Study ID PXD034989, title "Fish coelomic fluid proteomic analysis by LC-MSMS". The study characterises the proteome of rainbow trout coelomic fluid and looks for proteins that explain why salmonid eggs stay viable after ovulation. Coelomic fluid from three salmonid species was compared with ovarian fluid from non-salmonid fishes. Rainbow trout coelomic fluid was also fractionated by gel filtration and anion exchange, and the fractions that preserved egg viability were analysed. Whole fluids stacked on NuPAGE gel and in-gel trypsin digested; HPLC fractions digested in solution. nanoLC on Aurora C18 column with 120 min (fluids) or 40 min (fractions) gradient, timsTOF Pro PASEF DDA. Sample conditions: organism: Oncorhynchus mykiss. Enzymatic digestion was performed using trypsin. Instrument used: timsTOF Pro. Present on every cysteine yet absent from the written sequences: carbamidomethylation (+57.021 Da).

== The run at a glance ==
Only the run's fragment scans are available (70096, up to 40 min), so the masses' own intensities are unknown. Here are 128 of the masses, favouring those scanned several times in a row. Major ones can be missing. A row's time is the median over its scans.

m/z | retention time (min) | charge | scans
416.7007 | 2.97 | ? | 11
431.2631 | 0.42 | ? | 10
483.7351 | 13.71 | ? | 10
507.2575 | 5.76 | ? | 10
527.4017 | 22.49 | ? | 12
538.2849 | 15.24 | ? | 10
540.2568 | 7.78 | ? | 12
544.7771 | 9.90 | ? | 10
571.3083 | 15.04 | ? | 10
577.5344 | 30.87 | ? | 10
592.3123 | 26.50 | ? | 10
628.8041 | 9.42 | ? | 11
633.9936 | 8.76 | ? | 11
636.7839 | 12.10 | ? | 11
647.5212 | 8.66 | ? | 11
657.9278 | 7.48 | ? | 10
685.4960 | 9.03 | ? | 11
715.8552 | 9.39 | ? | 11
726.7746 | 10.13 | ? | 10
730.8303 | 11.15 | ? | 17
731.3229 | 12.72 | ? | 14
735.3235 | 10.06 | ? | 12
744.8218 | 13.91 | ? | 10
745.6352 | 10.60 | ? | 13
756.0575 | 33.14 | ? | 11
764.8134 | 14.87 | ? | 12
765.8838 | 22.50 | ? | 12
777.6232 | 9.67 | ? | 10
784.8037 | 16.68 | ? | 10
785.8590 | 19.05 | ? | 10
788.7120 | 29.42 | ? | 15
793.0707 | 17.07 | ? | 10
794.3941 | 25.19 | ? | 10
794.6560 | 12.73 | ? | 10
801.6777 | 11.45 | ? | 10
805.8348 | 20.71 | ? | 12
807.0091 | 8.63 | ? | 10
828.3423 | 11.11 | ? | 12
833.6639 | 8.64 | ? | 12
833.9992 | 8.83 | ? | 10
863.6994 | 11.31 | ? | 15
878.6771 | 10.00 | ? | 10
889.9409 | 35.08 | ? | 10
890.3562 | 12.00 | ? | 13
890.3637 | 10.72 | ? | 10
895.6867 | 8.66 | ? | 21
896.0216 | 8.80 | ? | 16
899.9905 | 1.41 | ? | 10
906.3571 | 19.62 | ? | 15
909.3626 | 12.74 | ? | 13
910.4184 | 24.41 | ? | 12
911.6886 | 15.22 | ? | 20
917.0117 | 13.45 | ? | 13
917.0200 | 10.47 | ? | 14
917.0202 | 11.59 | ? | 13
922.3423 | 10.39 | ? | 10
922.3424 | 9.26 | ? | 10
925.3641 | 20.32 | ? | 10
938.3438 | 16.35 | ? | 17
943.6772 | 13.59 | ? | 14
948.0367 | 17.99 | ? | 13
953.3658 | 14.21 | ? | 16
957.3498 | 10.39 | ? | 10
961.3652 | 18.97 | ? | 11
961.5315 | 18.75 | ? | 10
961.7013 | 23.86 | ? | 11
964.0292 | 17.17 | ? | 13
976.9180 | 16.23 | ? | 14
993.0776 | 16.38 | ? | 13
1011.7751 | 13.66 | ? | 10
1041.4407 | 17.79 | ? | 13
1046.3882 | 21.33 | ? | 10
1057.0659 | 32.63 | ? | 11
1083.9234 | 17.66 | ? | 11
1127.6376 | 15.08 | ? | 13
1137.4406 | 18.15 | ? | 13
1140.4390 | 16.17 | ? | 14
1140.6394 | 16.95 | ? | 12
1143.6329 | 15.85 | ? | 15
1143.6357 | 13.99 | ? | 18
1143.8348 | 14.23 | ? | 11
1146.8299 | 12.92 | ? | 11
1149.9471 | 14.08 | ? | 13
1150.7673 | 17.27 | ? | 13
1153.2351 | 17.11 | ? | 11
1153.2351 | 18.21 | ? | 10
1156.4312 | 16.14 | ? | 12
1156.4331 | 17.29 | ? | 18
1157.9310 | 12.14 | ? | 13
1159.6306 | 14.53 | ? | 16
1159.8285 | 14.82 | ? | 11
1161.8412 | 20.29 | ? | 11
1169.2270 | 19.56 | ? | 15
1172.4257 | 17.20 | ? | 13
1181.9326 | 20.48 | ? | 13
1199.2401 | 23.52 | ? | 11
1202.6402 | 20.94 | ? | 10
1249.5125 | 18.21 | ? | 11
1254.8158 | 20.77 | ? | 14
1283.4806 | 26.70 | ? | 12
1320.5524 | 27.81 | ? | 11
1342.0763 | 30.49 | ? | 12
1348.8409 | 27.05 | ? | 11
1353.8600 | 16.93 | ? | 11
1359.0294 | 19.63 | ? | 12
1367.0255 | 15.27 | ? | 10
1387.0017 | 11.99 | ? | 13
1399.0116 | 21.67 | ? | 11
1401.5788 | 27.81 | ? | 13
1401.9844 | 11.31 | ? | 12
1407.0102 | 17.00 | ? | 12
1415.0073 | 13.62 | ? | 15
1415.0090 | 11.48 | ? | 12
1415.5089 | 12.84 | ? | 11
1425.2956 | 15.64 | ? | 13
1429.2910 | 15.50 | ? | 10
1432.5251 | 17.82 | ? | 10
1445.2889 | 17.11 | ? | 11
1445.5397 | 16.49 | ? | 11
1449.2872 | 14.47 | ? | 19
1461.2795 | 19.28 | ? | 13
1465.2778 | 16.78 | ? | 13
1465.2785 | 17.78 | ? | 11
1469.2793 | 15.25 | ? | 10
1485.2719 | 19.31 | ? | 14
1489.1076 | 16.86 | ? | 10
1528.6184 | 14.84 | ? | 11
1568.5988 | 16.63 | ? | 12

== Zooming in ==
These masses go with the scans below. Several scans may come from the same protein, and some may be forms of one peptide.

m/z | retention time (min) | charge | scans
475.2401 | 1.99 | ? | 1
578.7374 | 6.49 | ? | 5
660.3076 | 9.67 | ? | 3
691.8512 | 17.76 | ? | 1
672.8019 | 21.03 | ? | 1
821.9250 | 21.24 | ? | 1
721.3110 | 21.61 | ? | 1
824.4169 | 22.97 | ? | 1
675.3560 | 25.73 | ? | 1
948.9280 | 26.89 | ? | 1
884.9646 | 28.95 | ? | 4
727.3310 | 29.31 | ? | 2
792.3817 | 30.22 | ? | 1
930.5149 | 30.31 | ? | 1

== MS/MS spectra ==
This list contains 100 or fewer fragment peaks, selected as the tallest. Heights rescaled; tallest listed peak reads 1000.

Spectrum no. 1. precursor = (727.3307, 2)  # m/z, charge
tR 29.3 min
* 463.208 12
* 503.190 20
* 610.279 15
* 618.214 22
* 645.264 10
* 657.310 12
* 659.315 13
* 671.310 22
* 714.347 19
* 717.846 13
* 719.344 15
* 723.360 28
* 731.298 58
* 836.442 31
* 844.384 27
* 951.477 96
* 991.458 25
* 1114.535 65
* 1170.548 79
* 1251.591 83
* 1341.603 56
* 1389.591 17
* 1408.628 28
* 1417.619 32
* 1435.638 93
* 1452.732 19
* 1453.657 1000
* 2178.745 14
Best match: DSHYDLLFQCR
Est. probability: 99%
From: Zona pellucida sperm-binding protein 4 (Q9I9M8, Oncorhynchus mykiss)
Fragment matches: y3 = 463.208, b4 = 503.190, y4 = 610.279, b5 = 618.214, y5 = 723.360, b6 = 731.298, y6 = 836.442, b7 = 844.384, y7 = 951.477, b8 = 991.458, y8 = 1114.535, y9 = 1251.591, parent = 1453.657

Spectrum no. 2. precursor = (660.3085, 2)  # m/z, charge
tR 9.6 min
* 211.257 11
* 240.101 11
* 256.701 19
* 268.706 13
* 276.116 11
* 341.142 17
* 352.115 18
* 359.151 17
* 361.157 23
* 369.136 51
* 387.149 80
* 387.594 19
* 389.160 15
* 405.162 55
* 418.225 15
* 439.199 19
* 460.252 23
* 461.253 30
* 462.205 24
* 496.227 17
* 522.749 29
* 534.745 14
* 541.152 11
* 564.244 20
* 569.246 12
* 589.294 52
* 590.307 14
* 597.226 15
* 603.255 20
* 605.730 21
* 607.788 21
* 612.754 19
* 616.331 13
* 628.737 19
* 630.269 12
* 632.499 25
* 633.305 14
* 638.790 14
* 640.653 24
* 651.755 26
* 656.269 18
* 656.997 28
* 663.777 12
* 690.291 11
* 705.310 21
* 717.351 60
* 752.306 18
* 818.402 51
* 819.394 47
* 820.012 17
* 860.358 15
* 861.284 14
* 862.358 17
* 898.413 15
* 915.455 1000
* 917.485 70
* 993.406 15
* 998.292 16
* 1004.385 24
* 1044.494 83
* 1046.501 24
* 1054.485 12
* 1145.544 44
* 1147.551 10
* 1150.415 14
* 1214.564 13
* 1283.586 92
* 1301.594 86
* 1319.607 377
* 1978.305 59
Best match: SSTEPTQEGEVR
Est. probability: 99%
From: SRCR domain-containing protein (LOC110487064, A0A8C7QDT4, Oncorhynchus mykiss)
Fragment matches: b3 = 276.116, b4-H2O = 387.149, b4 = 405.162, y4 = 460.252, y9 2+ = 522.749, y5 = 589.294, b6 = 603.255, y11-H2O 2+ = 607.788, y6 = 717.351, y7 = 818.402, b8 = 860.358, y8-NH3 = 898.413, y8 = 915.455, y9 = 1044.494, y10 = 1145.544, y11-H2O = 1214.564, parent = 1319.607

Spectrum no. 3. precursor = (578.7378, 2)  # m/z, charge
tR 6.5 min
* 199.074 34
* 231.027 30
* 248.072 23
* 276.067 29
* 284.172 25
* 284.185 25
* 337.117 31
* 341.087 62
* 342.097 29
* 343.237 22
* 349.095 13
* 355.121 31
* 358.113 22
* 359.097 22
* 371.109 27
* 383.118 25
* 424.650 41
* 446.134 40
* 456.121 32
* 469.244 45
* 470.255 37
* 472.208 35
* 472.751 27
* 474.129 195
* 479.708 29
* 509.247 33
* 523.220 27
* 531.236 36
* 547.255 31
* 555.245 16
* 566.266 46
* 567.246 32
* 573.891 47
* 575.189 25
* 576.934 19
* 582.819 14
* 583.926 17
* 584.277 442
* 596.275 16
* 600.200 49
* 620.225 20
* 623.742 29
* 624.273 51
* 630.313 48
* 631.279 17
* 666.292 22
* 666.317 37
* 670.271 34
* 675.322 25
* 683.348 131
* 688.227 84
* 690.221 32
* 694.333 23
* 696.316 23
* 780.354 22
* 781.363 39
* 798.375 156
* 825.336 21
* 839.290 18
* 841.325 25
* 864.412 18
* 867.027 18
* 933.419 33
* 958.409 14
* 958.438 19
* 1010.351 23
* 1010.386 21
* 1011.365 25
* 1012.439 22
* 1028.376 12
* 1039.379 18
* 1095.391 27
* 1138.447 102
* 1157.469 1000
Best match: (-17.03)-QSCDVDGQHK
Est. probability: 99%
From: Zona pellucida sperm-binding protein 4 (zp2.3, A0A8C7Q282, Oncorhynchus mykiss)
Fragment matches: b2 = 199.074, y2 = 284.172, b3-H2O = 341.087, b3 = 359.097, a4 = 446.134, b4-H2O = 456.121, y4 = 469.244, b4 = 474.129, y8 2+ = 479.708, y9 2+ = 523.220, y5-H2O = 566.266, y5-NH3 = 567.246, y5 = 584.277, y6-NH3 = 666.317, y6 = 683.348, b6 = 688.227, y7-H2O = 780.354, y7 = 798.375, y8 = 958.409, b9 = 1010.351

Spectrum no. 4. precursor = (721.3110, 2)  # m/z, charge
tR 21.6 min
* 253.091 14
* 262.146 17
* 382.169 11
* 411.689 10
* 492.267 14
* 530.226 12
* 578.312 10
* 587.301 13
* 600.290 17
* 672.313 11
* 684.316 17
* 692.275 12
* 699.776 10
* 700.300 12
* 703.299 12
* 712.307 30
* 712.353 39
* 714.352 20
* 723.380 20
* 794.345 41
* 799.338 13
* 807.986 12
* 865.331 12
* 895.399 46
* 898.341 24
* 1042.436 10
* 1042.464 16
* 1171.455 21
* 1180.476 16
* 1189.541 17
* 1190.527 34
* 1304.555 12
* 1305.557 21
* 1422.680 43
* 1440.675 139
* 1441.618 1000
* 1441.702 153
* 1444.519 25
Best match: HDFFTGCTVDSR
Est. probability: 90%
From: ZP domain-containing protein (GSONMT00066639001, A0A060WC74, Oncorhynchus mykiss)
Fragment matches: b2 = 253.091, y2 = 262.146, parent-H2O 2+ = 712.307, y7 = 794.345, b7 = 865.331, y8 = 895.399, y9 = 1042.464, b10 = 1180.476, y10 = 1189.541, y11 = 1304.555, parent = 1441.618

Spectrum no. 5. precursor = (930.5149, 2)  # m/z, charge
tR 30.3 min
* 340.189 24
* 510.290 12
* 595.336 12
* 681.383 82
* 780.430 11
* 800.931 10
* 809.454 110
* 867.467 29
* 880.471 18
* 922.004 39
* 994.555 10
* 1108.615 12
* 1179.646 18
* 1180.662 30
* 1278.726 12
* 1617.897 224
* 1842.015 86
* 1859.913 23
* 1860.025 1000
Best match: EIPIEVAQISSVNHPVK
Est. probability: 99%
From: Plexin domain containing 2b (A0A8C7R6D0, Oncorhynchus mykiss)
Fragment matches: b3 = 340.189, internal PIEVA = 510.290, b6 = 681.383, y7 = 780.430, y15-NH3 2+ = 800.931, y15 2+ = 809.454, y8 = 867.467, b8 = 880.471, parent-NH3 2+ = 922.004, y10 = 1108.615, y11 = 1179.646, y12 = 1278.726, y15 = 1617.897, parent = 1860.025

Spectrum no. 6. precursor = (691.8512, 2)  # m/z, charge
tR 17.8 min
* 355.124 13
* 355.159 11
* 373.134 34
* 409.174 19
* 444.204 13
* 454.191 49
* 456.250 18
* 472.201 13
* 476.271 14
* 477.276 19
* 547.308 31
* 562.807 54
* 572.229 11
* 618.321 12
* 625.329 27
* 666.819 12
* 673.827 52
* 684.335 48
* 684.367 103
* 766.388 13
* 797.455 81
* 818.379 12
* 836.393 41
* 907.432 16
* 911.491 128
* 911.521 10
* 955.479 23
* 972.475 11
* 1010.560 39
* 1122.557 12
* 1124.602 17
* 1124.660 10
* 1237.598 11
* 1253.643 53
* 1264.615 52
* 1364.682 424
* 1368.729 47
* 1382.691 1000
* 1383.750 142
Best match: EENVNIHATLDK
Est. probability: 99%
From: Tropomyosin alpha-1 chain (A0A673XSE0, Salmo trutta)
Fragment matches: b3-H2O = 355.124, b3 = 373.134, b4-H2O = 454.191, y8 2+ = 456.250, b4 = 472.201, y4 = 476.271, y5 = 547.308, y10 2+ = 562.807, y11-H2O 2+ = 618.321, y6 = 684.367, y7 = 797.455, b7-H2O = 818.379, b7 = 836.393, b8 = 907.432, y8 = 911.491, y9 = 1010.560, y10 = 1124.602, y11 = 1253.643, parent = 1382.691

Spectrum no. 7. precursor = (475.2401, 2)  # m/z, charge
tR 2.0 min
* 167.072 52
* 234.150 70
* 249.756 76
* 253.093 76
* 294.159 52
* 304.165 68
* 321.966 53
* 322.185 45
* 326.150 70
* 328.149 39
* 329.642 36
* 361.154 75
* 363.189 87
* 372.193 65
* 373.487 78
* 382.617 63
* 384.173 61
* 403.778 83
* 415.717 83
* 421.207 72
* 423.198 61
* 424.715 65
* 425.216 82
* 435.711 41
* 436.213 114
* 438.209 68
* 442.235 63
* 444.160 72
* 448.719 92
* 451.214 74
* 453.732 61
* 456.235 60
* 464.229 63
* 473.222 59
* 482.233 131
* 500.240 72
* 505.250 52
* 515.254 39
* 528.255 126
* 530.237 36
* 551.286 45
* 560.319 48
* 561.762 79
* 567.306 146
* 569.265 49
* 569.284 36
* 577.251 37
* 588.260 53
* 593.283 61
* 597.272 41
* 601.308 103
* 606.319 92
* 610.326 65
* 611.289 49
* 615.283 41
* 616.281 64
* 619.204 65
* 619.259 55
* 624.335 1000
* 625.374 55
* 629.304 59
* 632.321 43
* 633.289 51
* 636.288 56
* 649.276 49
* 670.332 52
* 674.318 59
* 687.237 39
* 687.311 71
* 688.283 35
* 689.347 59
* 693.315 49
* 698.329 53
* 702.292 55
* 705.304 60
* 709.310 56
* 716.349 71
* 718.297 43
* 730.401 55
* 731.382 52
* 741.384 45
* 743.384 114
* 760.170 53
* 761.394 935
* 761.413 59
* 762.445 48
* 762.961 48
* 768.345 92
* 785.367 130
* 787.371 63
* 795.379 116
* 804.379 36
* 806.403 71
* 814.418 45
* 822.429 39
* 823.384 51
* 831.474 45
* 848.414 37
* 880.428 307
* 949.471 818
Best match: TSHGVFSSK
Est. probability: 99%
From: Fibronectin type-III domain-containing protein (A0A8C7U8K2, Oncorhynchus mykiss)
Fragment matches: internal GVF = 304.165, b3 = 326.150, y7-H2O 2+ = 372.193, y8-H2O 2+ = 415.717, internal VFSS = 421.207, y8 2+ = 424.715, y4-NH3 = 451.214, b5-H2O = 464.229, b5 = 482.233, y5 = 567.306, a6 = 601.308, y6-H2O = 606.319, b6-H2O = 611.289, y6 = 624.335, b6 = 629.304, b7-H2O = 698.329, b7 = 716.349, y7-H2O = 743.384, y7 = 761.394, b8-H2O = 785.367, y8 = 848.414, parent = 949.471

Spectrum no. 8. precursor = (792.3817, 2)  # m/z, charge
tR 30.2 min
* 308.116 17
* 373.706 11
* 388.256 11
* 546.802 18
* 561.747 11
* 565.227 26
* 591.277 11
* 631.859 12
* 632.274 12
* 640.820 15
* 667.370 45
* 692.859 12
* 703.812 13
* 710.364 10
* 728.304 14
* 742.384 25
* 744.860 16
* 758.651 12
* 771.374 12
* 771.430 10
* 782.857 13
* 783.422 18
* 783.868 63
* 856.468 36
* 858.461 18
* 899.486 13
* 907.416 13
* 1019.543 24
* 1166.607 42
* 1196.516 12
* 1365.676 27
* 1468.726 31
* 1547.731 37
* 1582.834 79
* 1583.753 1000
Best match: DSTNFYLHMSQLK
Est. probability: 85%
Not ruled out: anything else 15%
From: Ig-like domain-containing protein (GSONMT00050917001, A0A060YVB8, Oncorhynchus mykiss)
Fragment matches: y3 = 388.256, b5 = 565.227, y10 2+ = 640.820, parent-NH3 2+ = 783.868, y7 = 856.468, y8 = 1019.543, y9 = 1166.607, b10 = 1196.516, y12 = 1468.726, parent = 1583.753

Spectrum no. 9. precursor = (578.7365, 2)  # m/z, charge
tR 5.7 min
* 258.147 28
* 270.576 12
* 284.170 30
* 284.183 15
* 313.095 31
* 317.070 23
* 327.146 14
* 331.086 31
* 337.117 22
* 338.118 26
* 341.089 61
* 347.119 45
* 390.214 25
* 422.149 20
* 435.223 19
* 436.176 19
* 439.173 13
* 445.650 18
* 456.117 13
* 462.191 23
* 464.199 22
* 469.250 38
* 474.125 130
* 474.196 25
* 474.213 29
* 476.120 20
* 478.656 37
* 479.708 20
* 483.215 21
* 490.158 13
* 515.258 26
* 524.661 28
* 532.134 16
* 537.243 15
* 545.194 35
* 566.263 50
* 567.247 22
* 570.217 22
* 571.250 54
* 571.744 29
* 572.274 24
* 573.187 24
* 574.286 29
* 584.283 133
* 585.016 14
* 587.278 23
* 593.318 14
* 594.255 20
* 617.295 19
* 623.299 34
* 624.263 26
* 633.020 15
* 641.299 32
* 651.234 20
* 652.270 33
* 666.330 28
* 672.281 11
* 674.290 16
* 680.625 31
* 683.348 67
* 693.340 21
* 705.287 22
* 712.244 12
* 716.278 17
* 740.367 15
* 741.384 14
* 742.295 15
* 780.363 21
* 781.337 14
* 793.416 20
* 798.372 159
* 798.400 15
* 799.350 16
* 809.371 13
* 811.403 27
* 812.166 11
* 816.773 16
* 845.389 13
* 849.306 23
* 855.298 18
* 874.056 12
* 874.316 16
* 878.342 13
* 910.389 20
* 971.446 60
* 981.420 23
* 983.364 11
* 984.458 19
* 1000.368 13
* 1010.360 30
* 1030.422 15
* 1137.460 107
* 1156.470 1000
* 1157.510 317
The same precursor as scan 3. Shared peaks include that scan's b4, b9, y2, y4, y5, y6, y7 and y8 2+.
Best match: (-17.03)-QSCDVDGQHK
Est. probability: 99%
From: Zona pellucida sperm-binding protein 4 (zp2.3, A0A8C7Q282, Oncorhynchus mykiss)
Fragment matches: y2 = 284.170, b3-H2O = 341.089, b4-H2O = 456.117, y4 = 469.250, b4 = 474.125, y8 2+ = 479.708, internal CDVD = 490.158, y5-H2O = 566.263, y5-NH3 = 567.247, parent-NH3 2+ = 570.217, b5 = 573.187, y5 = 584.283, y6-NH3 = 666.330, y6 = 683.348, y7-H2O = 780.363, y7-NH3 = 781.337, y7 = 798.372, b8-H2O = 855.298, b9 = 1010.360, parent = 1156.470

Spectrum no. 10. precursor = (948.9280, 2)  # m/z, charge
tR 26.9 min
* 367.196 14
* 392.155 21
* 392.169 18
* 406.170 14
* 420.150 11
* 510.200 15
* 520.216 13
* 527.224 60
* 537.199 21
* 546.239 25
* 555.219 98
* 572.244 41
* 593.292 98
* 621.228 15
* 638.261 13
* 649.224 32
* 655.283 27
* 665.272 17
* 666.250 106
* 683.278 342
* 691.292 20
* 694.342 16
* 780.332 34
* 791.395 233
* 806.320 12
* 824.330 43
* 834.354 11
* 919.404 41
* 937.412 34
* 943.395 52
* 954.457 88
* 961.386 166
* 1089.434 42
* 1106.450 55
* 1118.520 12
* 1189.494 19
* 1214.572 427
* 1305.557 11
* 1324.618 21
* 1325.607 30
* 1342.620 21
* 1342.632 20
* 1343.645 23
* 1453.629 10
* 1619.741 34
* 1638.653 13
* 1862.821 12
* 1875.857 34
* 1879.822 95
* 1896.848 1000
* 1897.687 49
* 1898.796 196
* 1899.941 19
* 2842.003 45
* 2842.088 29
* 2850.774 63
Best match: YNNYQPYYPTPEYGK
Est. probability: 99%
From: SRCR domain-containing protein (LOC110487064, A0A8C7QDT4, Oncorhynchus mykiss)
Fragment matches: y3 = 367.196, b3 = 392.155, internal NYQ = 406.170, internal NNYQ = 520.216, a4 = 527.224, b4 = 555.219, y5 = 593.292, a5 = 655.283, b5-H2O = 665.272, b5-NH3 = 666.250, b5 = 683.278, y6 = 694.342, b6 = 780.332, y7 = 791.395, b7 = 943.395, y8 = 954.457, b8-NH3 = 1089.434, b8 = 1106.450, y10 = 1214.572, y11-H2O = 1324.618, y11-NH3 = 1325.607, y11 = 1342.632, y11 isotope = 1343.645, y13 = 1619.741, parent = 1896.848

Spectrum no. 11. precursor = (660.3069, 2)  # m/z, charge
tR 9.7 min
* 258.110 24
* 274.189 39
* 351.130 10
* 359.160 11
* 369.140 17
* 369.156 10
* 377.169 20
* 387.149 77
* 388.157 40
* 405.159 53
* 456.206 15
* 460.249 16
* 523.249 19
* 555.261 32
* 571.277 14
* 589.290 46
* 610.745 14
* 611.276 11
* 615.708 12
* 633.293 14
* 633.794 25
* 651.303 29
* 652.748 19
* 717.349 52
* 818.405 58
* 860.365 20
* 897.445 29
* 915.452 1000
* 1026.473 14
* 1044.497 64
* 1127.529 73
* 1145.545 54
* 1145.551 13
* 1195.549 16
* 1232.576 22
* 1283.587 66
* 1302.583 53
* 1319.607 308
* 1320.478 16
Same precursor as scan 2 and at about the same time. Recurring here: that scan's b8, y4, y5, y6, y7, y8, y9 and y10.
Best match: SSTEPTQEGEVR
Est. probability: 99%
From: SRCR domain-containing protein (LOC110487064, A0A8C7QDT4, Oncorhynchus mykiss)
Fragment matches: b3-H2O = 258.110, y2 = 274.189, a4 = 377.169, b4-H2O = 387.149, b4 = 405.159, internal EPTQ = 456.206, y4 = 460.249, y5-H2O = 571.277, y5 = 589.290, parent-H2O 2+ = 651.303, y6 = 717.349, y7 = 818.405, b8 = 860.365, y8-H2O = 897.445, y8 = 915.452, y9-H2O = 1026.473, y9 = 1044.497, y10-H2O = 1127.529, y10 = 1145.545, y11 = 1232.576, parent = 1319.607

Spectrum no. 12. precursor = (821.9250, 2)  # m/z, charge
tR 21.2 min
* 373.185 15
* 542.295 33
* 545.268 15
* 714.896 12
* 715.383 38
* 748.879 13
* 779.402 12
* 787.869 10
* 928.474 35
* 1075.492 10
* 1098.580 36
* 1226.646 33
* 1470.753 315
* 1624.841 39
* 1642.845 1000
Best match: ATPFQGLEEKPNPSK
Est. probability: 90%
From: LRRCT domain-containing protein (LOC110508975, A0A8C7US19, Oncorhynchus mykiss)
Fragment matches: y5 = 542.295, b5 = 545.268, b7 = 715.383, b14 2+ = 748.879, y8 = 928.474, y10 = 1098.580, y11 = 1226.646, y13 = 1470.753, parent = 1642.845

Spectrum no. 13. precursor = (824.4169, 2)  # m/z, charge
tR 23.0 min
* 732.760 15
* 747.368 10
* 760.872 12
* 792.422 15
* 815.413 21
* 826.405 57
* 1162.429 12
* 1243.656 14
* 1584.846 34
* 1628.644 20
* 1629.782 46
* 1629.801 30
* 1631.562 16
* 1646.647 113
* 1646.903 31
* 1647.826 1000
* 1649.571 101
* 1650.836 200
Best match: KM(+15.99)EAIEALGEGDLQK
Est. probability: 60%
Not ruled out: anything else 40%
From: ST13 Hsp70 interacting protein (A0A8C7T777, Oncorhynchus mykiss), if the peptide is right
Fragment matches: parent-CH4SO 2+ = 792.422, parent-H2O 2+ = 815.413, y12 = 1243.656, parent = 1647.826

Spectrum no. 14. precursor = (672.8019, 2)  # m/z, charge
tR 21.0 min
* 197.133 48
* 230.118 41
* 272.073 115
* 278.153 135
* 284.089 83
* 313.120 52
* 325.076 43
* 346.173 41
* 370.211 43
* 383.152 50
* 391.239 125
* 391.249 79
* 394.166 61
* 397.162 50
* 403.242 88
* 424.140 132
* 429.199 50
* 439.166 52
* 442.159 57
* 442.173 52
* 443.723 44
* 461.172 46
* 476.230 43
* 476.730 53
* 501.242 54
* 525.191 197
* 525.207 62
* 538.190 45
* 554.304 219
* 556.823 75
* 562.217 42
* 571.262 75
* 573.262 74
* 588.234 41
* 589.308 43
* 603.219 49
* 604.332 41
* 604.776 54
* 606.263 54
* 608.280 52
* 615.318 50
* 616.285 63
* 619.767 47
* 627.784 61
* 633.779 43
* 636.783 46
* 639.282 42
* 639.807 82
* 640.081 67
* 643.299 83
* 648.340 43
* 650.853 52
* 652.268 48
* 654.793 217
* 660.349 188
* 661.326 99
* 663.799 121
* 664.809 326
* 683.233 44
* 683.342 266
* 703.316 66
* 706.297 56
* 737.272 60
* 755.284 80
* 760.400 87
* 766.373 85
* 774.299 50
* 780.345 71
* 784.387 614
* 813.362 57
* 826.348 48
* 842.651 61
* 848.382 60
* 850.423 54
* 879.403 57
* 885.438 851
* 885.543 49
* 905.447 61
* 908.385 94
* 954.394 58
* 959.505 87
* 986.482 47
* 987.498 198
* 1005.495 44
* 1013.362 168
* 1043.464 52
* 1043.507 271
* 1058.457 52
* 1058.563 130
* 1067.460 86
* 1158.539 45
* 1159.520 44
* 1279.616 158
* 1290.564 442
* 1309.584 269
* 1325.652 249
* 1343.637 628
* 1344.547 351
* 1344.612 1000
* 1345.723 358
Best match: EGDGTTTEYIMK
Est. probability: 99%
From: LRRCT domain-containing protein (LOC110508975, A0A8C7US19, Oncorhynchus mykiss)
Fragment matches: y2 = 278.153, b3-H2O = 284.089, y3 = 391.239, b5-H2O = 442.159, y4 = 554.304, y10-NH3 2+ = 571.262, y11 2+ = 608.280, parent-H2O 2+ = 663.799, y5 = 683.342, y6-H2O = 766.373, y6 = 784.387, y7 = 885.438, y8 = 986.482, y9 = 1043.507, b10 = 1067.460, y10 = 1158.539

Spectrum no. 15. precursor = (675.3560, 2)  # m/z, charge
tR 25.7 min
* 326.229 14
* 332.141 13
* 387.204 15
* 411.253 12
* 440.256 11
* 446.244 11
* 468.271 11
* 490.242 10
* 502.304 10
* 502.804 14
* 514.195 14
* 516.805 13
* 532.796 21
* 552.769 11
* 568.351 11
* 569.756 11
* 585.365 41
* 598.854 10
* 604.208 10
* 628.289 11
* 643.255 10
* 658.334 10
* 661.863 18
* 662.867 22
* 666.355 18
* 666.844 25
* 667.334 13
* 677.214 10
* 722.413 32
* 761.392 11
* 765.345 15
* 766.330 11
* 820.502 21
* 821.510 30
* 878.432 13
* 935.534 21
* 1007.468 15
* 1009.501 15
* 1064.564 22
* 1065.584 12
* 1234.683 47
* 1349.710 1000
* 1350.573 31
Best match: DGLENVHLEPVK
Est. probability: 99%
From: Carboxypeptidase Q (LOC110520763, A0A8L0DSF1, Oncorhynchus mykiss)
Fragment matches: y7 2+ = 411.253, y8 2+ = 468.271, y9 2+ = 532.796, b10 2+ = 552.769, y5 = 585.365, b6 = 628.289, parent-H2O 2+ = 666.355, parent-NH3 2+ = 666.844, y6 = 722.413, b7 = 765.345, b8 = 878.432, y8 = 935.534, b9 = 1007.468, y9 = 1064.564, y11 = 1234.683, parent = 1349.710

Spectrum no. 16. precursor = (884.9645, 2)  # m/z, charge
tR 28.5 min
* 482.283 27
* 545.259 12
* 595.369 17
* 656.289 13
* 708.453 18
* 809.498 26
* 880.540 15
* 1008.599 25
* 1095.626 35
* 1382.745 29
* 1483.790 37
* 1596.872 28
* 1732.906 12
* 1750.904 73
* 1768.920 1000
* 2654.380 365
Best match: GDLTGTESQATLLGHIR
Est. probability: 99%
From: SRCR domain-containing protein (LOC110487064, A0A8C7QDT4, Oncorhynchus mykiss)
Fragment matches: y4 = 482.283, b6 = 545.259, y5 = 595.369, b7-H2O = 656.289, y6 = 708.453, y7 = 809.498, y8 = 880.540, y9 = 1008.599, y10 = 1095.626, y13 = 1382.745, y14 = 1483.790, y15 = 1596.872, parent = 1768.920

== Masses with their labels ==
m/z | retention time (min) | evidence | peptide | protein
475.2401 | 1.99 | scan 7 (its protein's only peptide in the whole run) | TSHGVFSSK | Fibronectin type-III domain-containing protein (A0A8C7U8K2) (rests on one peptide)
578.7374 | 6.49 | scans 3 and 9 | (-17.03)-QSCDVDGQHK | zp2.3
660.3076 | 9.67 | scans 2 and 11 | SSTEPTQEGEVR | SRCR domain-containing protein (A0A8C7QDT4)
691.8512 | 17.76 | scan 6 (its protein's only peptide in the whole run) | EENVNIHATLDK | Tropomyosin alpha-1 chain (A0A673XSE0) (rests on one peptide)
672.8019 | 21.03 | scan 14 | EGDGTTTEYIMK | LRRCT domain-containing protein (A0A8C7US19)
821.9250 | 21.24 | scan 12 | ATPFQGLEEKPNPSK | LRRCT domain-containing protein (A0A8C7US19)
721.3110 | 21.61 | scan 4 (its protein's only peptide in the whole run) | HDFFTGCTVDSR | ZP domain-containing protein (A0A060WC74) (rests on one peptide)
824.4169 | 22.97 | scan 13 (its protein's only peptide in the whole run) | KM(+15.99)EAIEALGEGDLQK (uncertain) | ST13 Hsp70 interacting protein (A0A8C7T777), if the peptide is right (rests on one peptide)
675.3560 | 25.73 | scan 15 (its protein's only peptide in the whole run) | DGLENVHLEPVK | Carboxypeptidase Q (A0A8L0DSF1) (rests on one peptide)
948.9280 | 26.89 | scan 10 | YNNYQPYYPTPEYGK | SRCR domain-containing protein (A0A8C7QDT4)
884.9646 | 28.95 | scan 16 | GDLTGTESQATLLGHIR | SRCR domain-containing protein (A0A8C7QDT4)
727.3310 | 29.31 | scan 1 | DSHYDLLFQCR | Zona pellucida sperm-binding protein 4 (Q9I9M8)
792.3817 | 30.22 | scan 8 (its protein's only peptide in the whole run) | DSTNFYLHMSQLK | Ig-like domain-containing protein (A0A060YVB8) (rests on one peptide)
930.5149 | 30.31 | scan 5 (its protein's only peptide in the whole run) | EIPIEVAQISSVNHPVK | Plexin domain containing 2b (A0A8C7R6D0) (rests on one peptide)

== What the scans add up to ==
- Scans 2, 10, 11 and 16: 3 peptides of SRCR domain-containing protein (LOC110487064, A0A8C7QDT4, Oncorhynchus mykiss). These scans cover residues 30-41, 361-377 and 469-483 of its 597 residues.
- Scans 12 and 14: 2 peptides of LRRCT domain-containing protein (LOC110508975, A0A8C7US19, Oncorhynchus mykiss). These scans cover residues 459-473 and 503-514 of its 532 residues.